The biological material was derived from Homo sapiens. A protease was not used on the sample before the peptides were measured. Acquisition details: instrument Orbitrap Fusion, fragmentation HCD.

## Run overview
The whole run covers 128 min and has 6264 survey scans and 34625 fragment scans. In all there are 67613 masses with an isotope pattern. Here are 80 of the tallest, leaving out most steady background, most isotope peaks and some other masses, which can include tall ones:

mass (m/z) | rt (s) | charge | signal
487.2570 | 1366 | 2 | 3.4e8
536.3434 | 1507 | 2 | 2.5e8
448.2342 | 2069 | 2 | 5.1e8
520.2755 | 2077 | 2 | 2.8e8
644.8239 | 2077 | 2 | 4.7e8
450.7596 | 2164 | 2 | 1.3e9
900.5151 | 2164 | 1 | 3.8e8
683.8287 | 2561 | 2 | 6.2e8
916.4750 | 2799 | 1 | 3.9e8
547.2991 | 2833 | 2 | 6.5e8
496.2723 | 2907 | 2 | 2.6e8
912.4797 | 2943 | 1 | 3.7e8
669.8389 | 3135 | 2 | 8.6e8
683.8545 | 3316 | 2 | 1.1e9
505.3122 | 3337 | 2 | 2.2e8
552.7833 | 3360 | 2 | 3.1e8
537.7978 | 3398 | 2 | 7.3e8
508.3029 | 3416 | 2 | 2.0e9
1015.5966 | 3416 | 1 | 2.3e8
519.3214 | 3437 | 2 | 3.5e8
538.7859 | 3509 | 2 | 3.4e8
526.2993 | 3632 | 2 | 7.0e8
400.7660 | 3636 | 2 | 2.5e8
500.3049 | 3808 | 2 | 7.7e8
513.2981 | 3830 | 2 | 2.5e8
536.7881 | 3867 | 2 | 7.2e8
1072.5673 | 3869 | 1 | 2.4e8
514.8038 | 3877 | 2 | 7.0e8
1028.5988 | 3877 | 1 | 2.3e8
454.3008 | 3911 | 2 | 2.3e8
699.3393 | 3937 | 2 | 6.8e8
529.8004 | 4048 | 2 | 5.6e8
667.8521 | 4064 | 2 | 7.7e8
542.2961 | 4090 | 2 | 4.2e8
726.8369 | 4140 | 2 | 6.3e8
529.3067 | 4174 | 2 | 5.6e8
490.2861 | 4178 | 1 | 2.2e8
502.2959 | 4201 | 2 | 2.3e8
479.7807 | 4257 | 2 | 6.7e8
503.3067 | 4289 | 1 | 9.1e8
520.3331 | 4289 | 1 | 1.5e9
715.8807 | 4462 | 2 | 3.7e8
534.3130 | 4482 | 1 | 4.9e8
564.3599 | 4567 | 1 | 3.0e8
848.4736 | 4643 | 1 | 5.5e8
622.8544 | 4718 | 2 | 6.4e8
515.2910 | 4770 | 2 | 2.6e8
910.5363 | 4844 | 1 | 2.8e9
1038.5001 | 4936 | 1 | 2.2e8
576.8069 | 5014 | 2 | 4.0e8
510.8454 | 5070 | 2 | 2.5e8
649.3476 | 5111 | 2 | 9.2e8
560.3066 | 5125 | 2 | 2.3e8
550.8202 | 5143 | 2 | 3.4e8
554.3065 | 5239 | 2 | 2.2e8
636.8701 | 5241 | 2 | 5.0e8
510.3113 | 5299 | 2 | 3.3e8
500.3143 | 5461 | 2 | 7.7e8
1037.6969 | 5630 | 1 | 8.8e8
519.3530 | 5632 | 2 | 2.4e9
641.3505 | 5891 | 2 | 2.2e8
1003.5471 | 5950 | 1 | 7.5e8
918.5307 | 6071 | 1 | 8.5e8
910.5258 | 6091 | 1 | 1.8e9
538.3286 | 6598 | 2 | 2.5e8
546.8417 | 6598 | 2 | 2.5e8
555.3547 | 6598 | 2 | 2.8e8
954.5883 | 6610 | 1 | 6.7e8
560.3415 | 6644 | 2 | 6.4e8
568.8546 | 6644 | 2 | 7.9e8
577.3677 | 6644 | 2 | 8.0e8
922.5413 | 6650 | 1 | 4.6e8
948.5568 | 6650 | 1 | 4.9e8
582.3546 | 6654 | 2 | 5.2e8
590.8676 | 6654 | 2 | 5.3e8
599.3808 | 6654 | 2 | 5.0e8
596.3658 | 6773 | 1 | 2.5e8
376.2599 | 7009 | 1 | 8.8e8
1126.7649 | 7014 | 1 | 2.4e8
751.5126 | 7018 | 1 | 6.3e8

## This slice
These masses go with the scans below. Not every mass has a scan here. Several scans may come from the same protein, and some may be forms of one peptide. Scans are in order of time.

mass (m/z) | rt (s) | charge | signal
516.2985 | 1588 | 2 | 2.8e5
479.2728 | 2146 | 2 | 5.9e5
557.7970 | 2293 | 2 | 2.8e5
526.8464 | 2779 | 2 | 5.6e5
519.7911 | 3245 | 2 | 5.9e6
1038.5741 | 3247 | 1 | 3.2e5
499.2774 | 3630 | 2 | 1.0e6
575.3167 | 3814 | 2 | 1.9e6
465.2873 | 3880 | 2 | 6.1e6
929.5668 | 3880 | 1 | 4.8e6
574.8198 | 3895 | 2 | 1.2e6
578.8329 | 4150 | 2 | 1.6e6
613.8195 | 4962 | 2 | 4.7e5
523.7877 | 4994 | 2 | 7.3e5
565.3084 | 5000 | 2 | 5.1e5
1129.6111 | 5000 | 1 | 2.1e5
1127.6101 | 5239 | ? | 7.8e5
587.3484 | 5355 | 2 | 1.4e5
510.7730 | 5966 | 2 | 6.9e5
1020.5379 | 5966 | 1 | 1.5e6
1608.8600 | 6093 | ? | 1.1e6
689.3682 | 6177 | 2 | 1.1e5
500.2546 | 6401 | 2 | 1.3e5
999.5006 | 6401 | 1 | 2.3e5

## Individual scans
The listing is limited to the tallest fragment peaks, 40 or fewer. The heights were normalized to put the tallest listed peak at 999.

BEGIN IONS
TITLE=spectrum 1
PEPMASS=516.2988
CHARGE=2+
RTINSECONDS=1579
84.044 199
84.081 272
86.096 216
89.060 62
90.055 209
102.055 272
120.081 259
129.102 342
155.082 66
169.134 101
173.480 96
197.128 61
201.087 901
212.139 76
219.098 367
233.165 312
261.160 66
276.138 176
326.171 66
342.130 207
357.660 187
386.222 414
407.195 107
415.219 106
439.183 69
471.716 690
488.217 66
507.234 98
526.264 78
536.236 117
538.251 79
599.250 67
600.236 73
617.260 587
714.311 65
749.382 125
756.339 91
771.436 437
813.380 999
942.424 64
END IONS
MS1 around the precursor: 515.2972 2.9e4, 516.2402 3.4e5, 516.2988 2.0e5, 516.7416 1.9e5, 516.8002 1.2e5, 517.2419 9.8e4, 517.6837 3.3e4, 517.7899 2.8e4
Ions assigned: 771.436 y7, 386.222 y7²⁺, 233.165 a2, 84.081 immonium K-NH3, 120.081 immonium F, 86.096 immonium L/I, 84.044 immonium Q-NH3, 261.160 b2
Putative IDs:
1) FIPQDGKKV 60%
2) something unlisted 40%
From: Cysteine--tRNA ligase, cytoplasmic (CARS1, P49589), if the peptide is right
Another precursor seems to contribute: KM(ox)PDEPVEA (2+, m/z 516.24): 90.055 y1, 219.098 y2, 276.138 b2, 415.219 y4, 488.217 b4, 617.260 b5, 714.311 b6, 756.339 y7, 813.380 b7, 942.424 b8

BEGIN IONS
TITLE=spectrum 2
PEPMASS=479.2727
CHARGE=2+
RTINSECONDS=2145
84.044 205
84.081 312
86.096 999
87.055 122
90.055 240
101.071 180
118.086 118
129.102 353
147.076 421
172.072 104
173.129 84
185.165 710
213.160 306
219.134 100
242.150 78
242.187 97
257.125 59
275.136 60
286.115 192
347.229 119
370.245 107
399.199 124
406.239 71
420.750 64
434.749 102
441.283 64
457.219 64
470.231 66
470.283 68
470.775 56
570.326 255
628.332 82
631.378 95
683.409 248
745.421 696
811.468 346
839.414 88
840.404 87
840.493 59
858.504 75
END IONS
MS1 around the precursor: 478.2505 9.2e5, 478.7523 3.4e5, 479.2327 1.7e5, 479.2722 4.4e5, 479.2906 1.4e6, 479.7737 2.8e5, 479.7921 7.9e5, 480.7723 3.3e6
Ions assigned: 86.096 immonium L/I, 147.076 y2, 811.468 b7, 84.081 immonium K-NH3, 570.326 b5, 683.409 b6, 90.055 y1, 84.044 immonium E-H2O, 101.071 immonium Q, 370.245 b3, 434.749 b8²⁺, 242.187 b2, 406.239 b7²⁺, 441.283 b4, 275.136 y3, 257.125 y3-H2O
Putative IDs:
1) KLQAELQGA 99%
From: E3 ubiquitin-protein ligase BRE1B (RNF40, O75150)
Another precursor seems to contribute: VINGNIKTV (2+, m/z 479.29): 118.086 y1, 213.160 b2, 219.134 y2, 347.229 y3, 631.378 y6, 745.421 y7, 840.493 b8, 858.504 y8

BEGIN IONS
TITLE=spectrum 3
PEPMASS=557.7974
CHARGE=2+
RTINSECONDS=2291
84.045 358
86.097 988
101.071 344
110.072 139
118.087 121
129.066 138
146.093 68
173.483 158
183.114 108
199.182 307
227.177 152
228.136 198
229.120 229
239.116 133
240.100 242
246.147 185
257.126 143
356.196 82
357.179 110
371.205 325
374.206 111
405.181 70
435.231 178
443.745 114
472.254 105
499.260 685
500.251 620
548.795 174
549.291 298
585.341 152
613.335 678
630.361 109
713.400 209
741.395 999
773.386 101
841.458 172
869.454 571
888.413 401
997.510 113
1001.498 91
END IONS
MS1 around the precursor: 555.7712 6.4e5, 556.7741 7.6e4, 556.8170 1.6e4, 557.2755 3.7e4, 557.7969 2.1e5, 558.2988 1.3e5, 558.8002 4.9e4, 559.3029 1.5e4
Ions assigned: 741.395 b6, 86.097 immonium L/I, 499.260 b8²⁺, 613.335 b5, 500.251 b4, 869.454 b7, 84.045 immonium E-H2O, 101.071 immonium Q, 371.205 b3, 549.291 parent-NH3²⁺, 229.120 y2-NH3, 713.400 a6, 228.136 y2-H2O, 246.147 y2, 435.231 b7²⁺, 548.795 parent-H2O²⁺, 841.458 a7, 585.341 a5, 257.126 internal QQ, 118.087 y1, 997.510 b8, 374.206 y3, 357.179 y3-NH3, 472.254 a4, 356.196 y3-H2O
Putative IDs:
1) RVDELQQQV 99%
From: Golgin subfamily A member 5 (GOLGA5, Q8TBA6)

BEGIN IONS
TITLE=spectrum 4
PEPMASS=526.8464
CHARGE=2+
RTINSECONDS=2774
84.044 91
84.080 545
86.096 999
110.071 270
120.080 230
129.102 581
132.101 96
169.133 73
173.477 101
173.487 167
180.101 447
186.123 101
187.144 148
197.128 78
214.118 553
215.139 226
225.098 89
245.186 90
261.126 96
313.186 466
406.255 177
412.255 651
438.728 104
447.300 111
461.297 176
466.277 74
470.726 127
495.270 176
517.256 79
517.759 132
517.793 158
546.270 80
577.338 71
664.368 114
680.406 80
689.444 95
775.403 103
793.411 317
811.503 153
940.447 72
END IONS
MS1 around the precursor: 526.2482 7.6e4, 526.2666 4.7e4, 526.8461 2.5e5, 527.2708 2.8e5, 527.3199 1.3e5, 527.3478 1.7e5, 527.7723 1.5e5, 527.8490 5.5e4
Ions assigned: 86.096 immonium L/I, 84.080 immonium K-NH3, 110.071 immonium H, 406.255 y7²⁺, 461.297 b8²⁺, 811.503 y7, 132.101 y1, 689.444 b6-H2O, 245.186 y2, 466.277 b4
Putative IDs:
1) KLHSKITLL 90%
2) KIHLSTKLL 10%
From: THAP domain-containing protein 5 (THAP5, Q7Z6K1)

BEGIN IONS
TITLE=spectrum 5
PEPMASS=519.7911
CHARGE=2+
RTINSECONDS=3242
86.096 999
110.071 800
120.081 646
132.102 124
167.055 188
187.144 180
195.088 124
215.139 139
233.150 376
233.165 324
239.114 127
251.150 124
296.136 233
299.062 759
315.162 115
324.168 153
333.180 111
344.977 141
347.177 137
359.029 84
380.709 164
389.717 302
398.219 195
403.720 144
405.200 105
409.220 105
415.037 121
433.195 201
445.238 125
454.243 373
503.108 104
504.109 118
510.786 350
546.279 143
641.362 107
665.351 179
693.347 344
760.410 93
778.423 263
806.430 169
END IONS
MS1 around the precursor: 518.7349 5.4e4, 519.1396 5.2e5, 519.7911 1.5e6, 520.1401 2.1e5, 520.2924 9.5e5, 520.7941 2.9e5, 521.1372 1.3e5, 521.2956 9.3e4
Ions assigned: 86.096 immonium L/I, 110.071 immonium H, 120.081 immonium F, 233.150 y2, 454.243 b8²⁺, 510.786 parent-H2O²⁺, 693.347 b6, 233.165 a2, 389.717 y7²⁺, 778.423 y7, 296.136 internal HTG, 433.195 internal HTGH, 398.219 b3, 665.351 a6, 806.430 b7, 380.709 y7-H2O²⁺, 403.720 b7²⁺, 215.139 y2-H2O, 347.177 b6²⁺, 239.114 internal HT, 445.238 b8-H2O²⁺, 195.088 internal GH, 251.150 internal LH, 132.102 y1, 641.362 y6, 409.220 internal LHTG, 760.410 y7-H2O
Putative IDs:
1) FLHTGHLTI 99%
From: Cysteine--tRNA ligase, cytoplasmic (CARS1, P49589)

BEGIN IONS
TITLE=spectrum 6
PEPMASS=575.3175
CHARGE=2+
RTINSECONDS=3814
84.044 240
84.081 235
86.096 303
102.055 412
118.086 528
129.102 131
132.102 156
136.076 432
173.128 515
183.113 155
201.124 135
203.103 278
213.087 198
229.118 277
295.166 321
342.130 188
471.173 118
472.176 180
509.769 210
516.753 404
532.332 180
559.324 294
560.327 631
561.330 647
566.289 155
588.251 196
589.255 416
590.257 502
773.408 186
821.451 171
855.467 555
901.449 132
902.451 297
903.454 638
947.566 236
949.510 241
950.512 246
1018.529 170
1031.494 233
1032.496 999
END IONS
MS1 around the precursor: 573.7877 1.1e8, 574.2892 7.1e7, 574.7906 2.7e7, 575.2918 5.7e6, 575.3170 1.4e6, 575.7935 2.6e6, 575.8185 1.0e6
Ions assigned: 855.467 b7, 173.128 a2, 136.076 immonium Y, 102.055 immonium E, 295.166 y2, 86.096 immonium L/I, 950.512 y7 M+1, 949.510 y7, 84.044 immonium E-H2O, 509.769 b8²⁺, 821.451 y6, 1018.529 b8, 132.102 y1, 183.113 b2-H2O, 201.124 b2
Putative IDs:
1) SLQQRLEYI 98%
From: Nuclear pore complex protein Nup155 (NUP155, O75694)

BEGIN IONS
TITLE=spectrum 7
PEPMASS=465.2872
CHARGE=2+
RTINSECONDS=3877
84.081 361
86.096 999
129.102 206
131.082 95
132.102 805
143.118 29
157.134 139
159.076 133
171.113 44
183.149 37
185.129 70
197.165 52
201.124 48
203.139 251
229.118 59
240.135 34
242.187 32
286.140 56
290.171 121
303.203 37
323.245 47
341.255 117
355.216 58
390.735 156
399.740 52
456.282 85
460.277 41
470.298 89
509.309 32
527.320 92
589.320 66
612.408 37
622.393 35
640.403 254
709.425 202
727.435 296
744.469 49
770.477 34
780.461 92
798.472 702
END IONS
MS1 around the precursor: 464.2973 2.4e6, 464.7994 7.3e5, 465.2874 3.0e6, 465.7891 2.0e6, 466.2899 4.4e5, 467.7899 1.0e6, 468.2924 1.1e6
Ions assigned: 86.096 immonium L/I, 132.102 y1, 798.472 b8, 84.081 immonium K-NH3, 727.435 b7, 640.403 b6, 203.139 y2, 709.425 b7-H2O, 390.735 b8-H2O²⁺, 159.076 internal SA, 290.171 y3, 341.255 b3, 131.082 internal SA-CO, 780.461 b8-H2O, 527.320 b5, 470.298 b4, 456.282 parent-H2O²⁺, 185.129 y2-H2O, 589.320 y6, 229.118 internal VE, 355.216 b7-H2O²⁺, 286.140 internal VEG, 399.740 b8²⁺, 201.124 internal LS, 323.245 b3-H2O, 171.113 internal GL, 460.277 y5, 612.408 a6, 622.393 b6-H2O, 770.477 a8, 509.309 b5-H2O, 242.187 b2, 143.118 internal GL-CO
Putative IDs:
1) KLVEGLSAL 99%
From: Thymidine phosphorylase (TYMP, P19971)

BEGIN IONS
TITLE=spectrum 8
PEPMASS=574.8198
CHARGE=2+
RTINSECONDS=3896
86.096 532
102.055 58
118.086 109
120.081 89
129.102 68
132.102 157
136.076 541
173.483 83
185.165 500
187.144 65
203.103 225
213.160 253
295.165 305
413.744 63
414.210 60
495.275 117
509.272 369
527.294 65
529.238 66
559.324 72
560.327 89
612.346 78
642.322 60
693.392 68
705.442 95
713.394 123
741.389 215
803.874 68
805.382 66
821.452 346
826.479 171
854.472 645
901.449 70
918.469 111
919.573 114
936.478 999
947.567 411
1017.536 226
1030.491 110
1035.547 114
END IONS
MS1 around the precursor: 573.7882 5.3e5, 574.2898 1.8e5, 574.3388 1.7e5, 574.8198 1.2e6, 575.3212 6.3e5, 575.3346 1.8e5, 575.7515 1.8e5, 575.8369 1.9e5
Ions assigned: 936.478 y7, 854.472 b7, 136.076 immonium Y, 86.096 immonium L/I, 185.165 a2, 509.272 b8²⁺, 821.452 y6, 295.165 y2, 213.160 b2, 1017.536 b8, 741.389 b6, 826.479 a7, 132.102 y1, 713.394 a6, 1035.547 y8, 918.469 y7-H2O, 612.346 b5, 693.392 y5, 529.238 internal DQRE, 527.294 internal QREL, 414.210 internal QRE, 102.055 immonium E
Putative IDs:
1) LVDQRELYL 99%
From: Trafficking protein particle complex subunit 2-like protein (TRAPPC2L, Q9UL33)

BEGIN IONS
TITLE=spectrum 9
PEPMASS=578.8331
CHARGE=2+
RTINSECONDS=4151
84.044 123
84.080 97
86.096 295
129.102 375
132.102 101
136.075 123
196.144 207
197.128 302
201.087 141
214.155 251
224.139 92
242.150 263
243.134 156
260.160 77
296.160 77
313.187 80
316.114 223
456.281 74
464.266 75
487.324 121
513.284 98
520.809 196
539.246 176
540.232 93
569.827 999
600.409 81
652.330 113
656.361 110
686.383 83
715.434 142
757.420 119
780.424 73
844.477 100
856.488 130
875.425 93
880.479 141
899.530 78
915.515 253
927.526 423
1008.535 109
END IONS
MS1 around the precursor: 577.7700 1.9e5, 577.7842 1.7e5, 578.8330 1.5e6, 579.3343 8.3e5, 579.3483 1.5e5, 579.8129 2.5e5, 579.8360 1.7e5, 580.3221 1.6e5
Ions assigned: 569.827 parent-H2O²⁺, 86.096 immonium L/I, 242.150 b2, 915.515 y8, 214.155 a2, 316.114 internal AED, 539.246 b5-H2O, 243.134 y2-NH3, 715.434 y6, 201.087 internal AE, 880.479 b8-NH3, 84.044 immonium E-H2O, 487.324 y4, 652.330 b6-H2O, 1008.535 b9-NH3, 132.102 y1, 844.477 y7, 513.284 b9²⁺, 84.080 immonium K-NH3, 540.232 b5-NH3, 224.139 b2-H2O, 600.409 y5, 313.187 b3, 296.160 b3-NH3, 260.160 y2, 456.281 internal DLKV, 780.424 b7-H2O
Putative IDs:
1) QLAEDLKVQL 99%
From: E3 ubiquitin-protein ligase BRE1B (RNF40, O75150)
Another precursor seems to contribute: TLIRSDAVALV (2+, m/z 579.35): 686.383 b6, 757.420 b7, 856.488 b8, 927.526 b9

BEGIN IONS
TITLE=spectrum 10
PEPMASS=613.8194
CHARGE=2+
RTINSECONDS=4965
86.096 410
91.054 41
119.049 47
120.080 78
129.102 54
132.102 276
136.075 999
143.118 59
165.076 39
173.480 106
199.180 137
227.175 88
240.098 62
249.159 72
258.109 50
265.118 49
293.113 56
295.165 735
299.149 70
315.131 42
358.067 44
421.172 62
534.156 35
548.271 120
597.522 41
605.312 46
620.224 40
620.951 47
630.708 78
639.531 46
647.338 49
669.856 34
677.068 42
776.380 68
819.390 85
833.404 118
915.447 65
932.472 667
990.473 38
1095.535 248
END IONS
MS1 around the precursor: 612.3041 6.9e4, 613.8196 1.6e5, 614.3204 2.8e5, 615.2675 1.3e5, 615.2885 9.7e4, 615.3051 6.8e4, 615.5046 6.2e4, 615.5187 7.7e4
Ions assigned: 136.075 immonium Y, 295.165 y2, 932.472 b8, 86.096 immonium L/I, 132.102 y1, 1095.535 b9, 199.180 a2, 833.404 b7, 227.175 b2, 819.390 y7-H2O, 776.380 b6, 915.447 b8-NH3, 240.098 internal EQ-H2O, 421.172 internal YEQ, 293.113 internal YE, 258.109 internal EQ, 265.118 internal YE-CO, 647.338 b5, 315.131 internal QEG
Putative IDs:
1) IIYEQEGVYI 99%
From: TBC1 domain family member 15 (TBC1D15, Q8TC07)

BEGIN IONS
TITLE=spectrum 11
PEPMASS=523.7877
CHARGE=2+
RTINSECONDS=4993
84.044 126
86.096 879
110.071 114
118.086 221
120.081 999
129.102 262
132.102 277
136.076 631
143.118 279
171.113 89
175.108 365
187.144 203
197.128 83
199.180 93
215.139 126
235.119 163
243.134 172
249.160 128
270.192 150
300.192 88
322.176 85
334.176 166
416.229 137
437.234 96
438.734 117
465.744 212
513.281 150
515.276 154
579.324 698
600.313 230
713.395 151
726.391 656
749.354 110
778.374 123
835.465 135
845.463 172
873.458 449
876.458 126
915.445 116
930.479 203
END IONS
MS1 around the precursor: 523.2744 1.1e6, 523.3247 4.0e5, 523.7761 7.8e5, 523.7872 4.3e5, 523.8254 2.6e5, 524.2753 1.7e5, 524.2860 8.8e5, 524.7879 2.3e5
Ions assigned: 120.081 immonium F, 86.096 immonium L/I, 136.076 immonium Y, 143.118 a2, 132.102 y1, 600.313 y5, 334.176 b3, 235.119 internal PH, 515.276 parent-NH3²⁺, 713.395 y6, 513.281 y4, 416.229 y3, 876.458 y7, 438.734 y7²⁺, 110.071 immonium H, 171.113 b2
Putative IDs:
1) GLYLSPHFL 99%
From: Endoglin (ENG, P17813)
Another precursor seems to contribute: RLPPDFFGV (2+, m/z 524.28): 118.086 y1, 175.108 y2, 270.192 b2, 322.176 y3, 579.324 b5, 726.391 b6, 778.374 y7, 873.458 b7, 930.479 b8

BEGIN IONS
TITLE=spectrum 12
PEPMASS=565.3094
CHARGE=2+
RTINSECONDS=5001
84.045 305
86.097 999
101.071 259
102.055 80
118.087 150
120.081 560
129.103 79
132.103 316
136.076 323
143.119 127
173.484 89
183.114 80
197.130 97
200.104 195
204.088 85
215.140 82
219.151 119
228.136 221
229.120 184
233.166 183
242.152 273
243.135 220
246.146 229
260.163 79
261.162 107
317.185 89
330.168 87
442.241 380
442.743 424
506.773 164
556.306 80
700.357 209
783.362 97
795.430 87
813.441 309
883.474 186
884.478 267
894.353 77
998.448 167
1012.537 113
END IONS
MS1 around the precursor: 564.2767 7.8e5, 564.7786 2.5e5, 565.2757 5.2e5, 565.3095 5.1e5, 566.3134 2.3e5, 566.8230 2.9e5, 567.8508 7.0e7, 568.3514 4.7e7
Ions assigned: 86.097 immonium L/I, 813.441 b7, 84.045 immonium E-H2O, 242.152 b2, 884.478 b8, 101.071 immonium Q, 246.146 y2, 228.136 y2-H2O, 700.357 b6, 229.120 y2-NH3, 118.087 y1, 1012.537 b9, 317.185 y3, 795.430 b7-H2O, 330.168 internal DTL, 556.306 parent-H2O²⁺, 102.055 immonium E
Putative IDs:
1) IQLEDTLAQV 99%
From: E3 ubiquitin-protein ligase BRE1B (RNF40, O75150) (or a close relative)

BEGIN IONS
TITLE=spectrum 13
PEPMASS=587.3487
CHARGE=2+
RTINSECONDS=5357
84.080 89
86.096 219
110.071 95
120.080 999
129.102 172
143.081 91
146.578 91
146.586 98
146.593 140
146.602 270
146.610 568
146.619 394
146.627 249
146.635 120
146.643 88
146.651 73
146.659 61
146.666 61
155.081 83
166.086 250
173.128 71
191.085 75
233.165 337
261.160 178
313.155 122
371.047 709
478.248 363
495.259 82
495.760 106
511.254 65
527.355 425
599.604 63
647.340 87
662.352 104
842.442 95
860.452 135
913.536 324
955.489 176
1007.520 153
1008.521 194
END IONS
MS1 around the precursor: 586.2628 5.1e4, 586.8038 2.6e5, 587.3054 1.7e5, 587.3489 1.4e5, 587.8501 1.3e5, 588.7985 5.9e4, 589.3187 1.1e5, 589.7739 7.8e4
Ions assigned: 120.080 immonium F, 527.355 y5, 233.165 a2, 913.536 y9, 86.096 immonium L/I, 261.160 b2, 84.080 immonium K-NH3, 647.340 b6
Putative IDs:
1) FLSDAIPGLKI 60%
2) something unlisted 40%
From: TBC1 domain family member 15 (TBC1D15, Q8TC07), if the peptide is right

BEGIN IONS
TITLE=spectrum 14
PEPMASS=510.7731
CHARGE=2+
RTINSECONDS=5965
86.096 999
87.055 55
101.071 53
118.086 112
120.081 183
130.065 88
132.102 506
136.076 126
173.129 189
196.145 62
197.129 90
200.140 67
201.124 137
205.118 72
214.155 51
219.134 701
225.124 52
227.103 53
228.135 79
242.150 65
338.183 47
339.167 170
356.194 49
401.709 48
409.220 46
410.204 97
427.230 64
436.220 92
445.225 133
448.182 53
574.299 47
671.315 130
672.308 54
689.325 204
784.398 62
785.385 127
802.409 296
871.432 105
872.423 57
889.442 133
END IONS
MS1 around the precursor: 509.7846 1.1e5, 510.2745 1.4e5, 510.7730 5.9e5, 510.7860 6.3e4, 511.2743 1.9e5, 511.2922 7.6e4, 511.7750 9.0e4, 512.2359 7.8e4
Ions assigned: 86.096 immonium L/I, 219.134 y2, 132.102 y1, 802.409 b7, 689.325 b6, 120.081 immonium F, 339.167 b3-NH3, 201.124 y2-H2O, 889.442 b8, 671.315 b6-H2O, 785.385 b7-NH3, 871.432 b8-H2O, 410.204 b4-NH3, 228.135 internal LN, 200.140 internal LN-CO, 242.150 b2, 427.230 b4, 784.398 b7-H2O, 872.423 b8-NH3, 87.055 immonium N, 101.071 a1, 448.182 internal NAFD, 225.124 b2-NH3, 214.155 a2, 356.194 b3, 574.299 b5, 338.183 b3-H2O, 409.220 b4-H2O
Putative IDs:
1) QLNAFDISL 99%
From: Phosphatidylinositol 3,4,5-trisphosphate 5-phosphatase 2 (INPPL1, O15357)

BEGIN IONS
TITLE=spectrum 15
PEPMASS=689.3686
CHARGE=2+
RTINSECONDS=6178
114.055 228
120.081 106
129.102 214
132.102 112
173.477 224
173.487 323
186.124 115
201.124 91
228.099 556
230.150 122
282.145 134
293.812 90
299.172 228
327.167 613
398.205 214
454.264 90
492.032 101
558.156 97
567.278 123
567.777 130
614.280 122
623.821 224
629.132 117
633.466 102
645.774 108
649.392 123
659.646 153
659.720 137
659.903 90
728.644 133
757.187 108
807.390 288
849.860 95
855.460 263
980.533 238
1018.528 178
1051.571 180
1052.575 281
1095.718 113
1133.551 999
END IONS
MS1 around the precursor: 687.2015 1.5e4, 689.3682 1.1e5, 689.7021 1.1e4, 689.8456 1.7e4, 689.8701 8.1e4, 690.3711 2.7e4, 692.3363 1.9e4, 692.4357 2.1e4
Ions assigned: 1133.551 b10, 327.167 b3, 228.099 b2, 855.460 b8, 980.533 y8, 114.055 b1, 299.172 a3, 623.821 b11²⁺, 398.205 b4, 1051.571 y9, 1018.528 b9, 567.777 b10²⁺ M+1, 567.278 b10²⁺, 230.150 internal TK, 614.280 b6, 132.102 y1
Putative IDs:
1) (ac)-ANVADTKLYDIL 99%
From: DnaJ homolog subfamily A member 2 (DNAJA2, O60884)

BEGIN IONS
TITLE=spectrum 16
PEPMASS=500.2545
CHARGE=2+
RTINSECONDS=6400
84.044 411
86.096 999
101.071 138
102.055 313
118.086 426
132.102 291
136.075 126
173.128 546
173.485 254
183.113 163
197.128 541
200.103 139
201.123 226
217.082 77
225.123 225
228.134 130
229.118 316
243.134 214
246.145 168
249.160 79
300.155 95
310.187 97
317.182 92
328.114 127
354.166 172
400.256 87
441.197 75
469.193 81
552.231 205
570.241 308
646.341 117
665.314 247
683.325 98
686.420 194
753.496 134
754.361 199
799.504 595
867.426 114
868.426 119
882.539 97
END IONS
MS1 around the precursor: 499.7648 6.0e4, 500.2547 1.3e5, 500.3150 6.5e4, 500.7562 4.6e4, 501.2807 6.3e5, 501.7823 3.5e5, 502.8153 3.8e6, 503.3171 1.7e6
Compared with scan 12, the neutral mass is about 130.11 Da lighter. Shared peaks include scan 12's y1, y2 and y3. Shifted by that mass: that scan's b6 to 570.241 (b5 here), b7 to 683.325 (b6 here), b8 to 754.361 (b7 here).
Ions assigned: 86.096 immonium L/I, 197.128 a2, 118.086 y1, 84.044 a1, 229.118 y2-NH3, 102.055 immonium E, 570.241 b5, 665.314 b6-H2O, 225.123 b2, 243.134 internal LE, 552.231 b5-H2O, 754.361 b7, 354.166 b3, 246.145 y2, 200.103 internal AQ, 101.071 immonium Q, 228.134 y2-H2O, 646.341 y6, 683.325 b6, 300.155 y3-NH3, 317.182 y3, 469.193 b4, 217.082 internal DT, 441.197 a4
Putative IDs:
1) (pyro)-QLEDTLAQV 99%
From: E3 ubiquitin-protein ligase BRE1B (RNF40, O75150) (or a close relative)

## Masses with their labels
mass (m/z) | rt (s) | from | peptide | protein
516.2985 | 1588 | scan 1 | FIPQDGKKV (uncertain) | CARS1, if the peptide is right
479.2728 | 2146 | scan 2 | KLQAELQGA | RNF40
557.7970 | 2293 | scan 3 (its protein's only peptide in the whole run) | RVDELQQQV | GOLGA5 (rests on one peptide)
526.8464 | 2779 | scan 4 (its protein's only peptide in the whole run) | KLHSKITLL | THAP5 (rests on one peptide)
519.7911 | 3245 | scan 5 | FLHTGHLTI | CARS1
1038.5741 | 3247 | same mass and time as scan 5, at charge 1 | FLHTGHLTI | CARS1
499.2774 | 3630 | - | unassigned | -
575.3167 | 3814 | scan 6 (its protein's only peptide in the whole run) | SLQQRLEYI | NUP155 (rests on one peptide)
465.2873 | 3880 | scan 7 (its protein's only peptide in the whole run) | KLVEGLSAL | TYMP (rests on one peptide)
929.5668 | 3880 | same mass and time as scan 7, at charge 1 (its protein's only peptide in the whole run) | KLVEGLSAL | TYMP (rests on one peptide)
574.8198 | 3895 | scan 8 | LVDQRELYL | TRAPPC2L
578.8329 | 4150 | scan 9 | QLAEDLKVQL | RNF40
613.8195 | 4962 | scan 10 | IIYEQEGVYI | TBC1D15
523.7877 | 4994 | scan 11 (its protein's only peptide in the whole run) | GLYLSPHFL | ENG (rests on one peptide)
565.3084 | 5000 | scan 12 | IQLEDTLAQV | RNF40 (or a close relative)
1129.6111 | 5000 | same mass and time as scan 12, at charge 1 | IQLEDTLAQV | RNF40 (or a close relative)
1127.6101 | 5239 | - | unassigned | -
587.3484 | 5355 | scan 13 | FLSDAIPGLKI (uncertain) | TBC1D15, if the peptide is right
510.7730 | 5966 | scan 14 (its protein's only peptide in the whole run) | QLNAFDISL | INPPL1 (rests on one peptide)
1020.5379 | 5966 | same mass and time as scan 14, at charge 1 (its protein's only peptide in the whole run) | QLNAFDISL | INPPL1 (rests on one peptide)
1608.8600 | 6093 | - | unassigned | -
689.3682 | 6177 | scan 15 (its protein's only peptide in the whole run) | (ac)-ANVADTKLYDIL | DNAJA2 (rests on one peptide)
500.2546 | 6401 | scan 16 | (pyro)-QLEDTLAQV | RNF40 (or a close relative)
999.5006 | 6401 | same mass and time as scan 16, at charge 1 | (pyro)-QLEDTLAQV | RNF40 (or a close relative)

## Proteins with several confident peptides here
- Scans 2, 9, 12 and 16: 4 peptides of E3 ubiquitin-protein ligase BRE1B (RNF40, O75150). These scans cover residues 355-363, 446-455 and 868-877 of its 1001 residues. 2 of the peptides could also come from a close relative.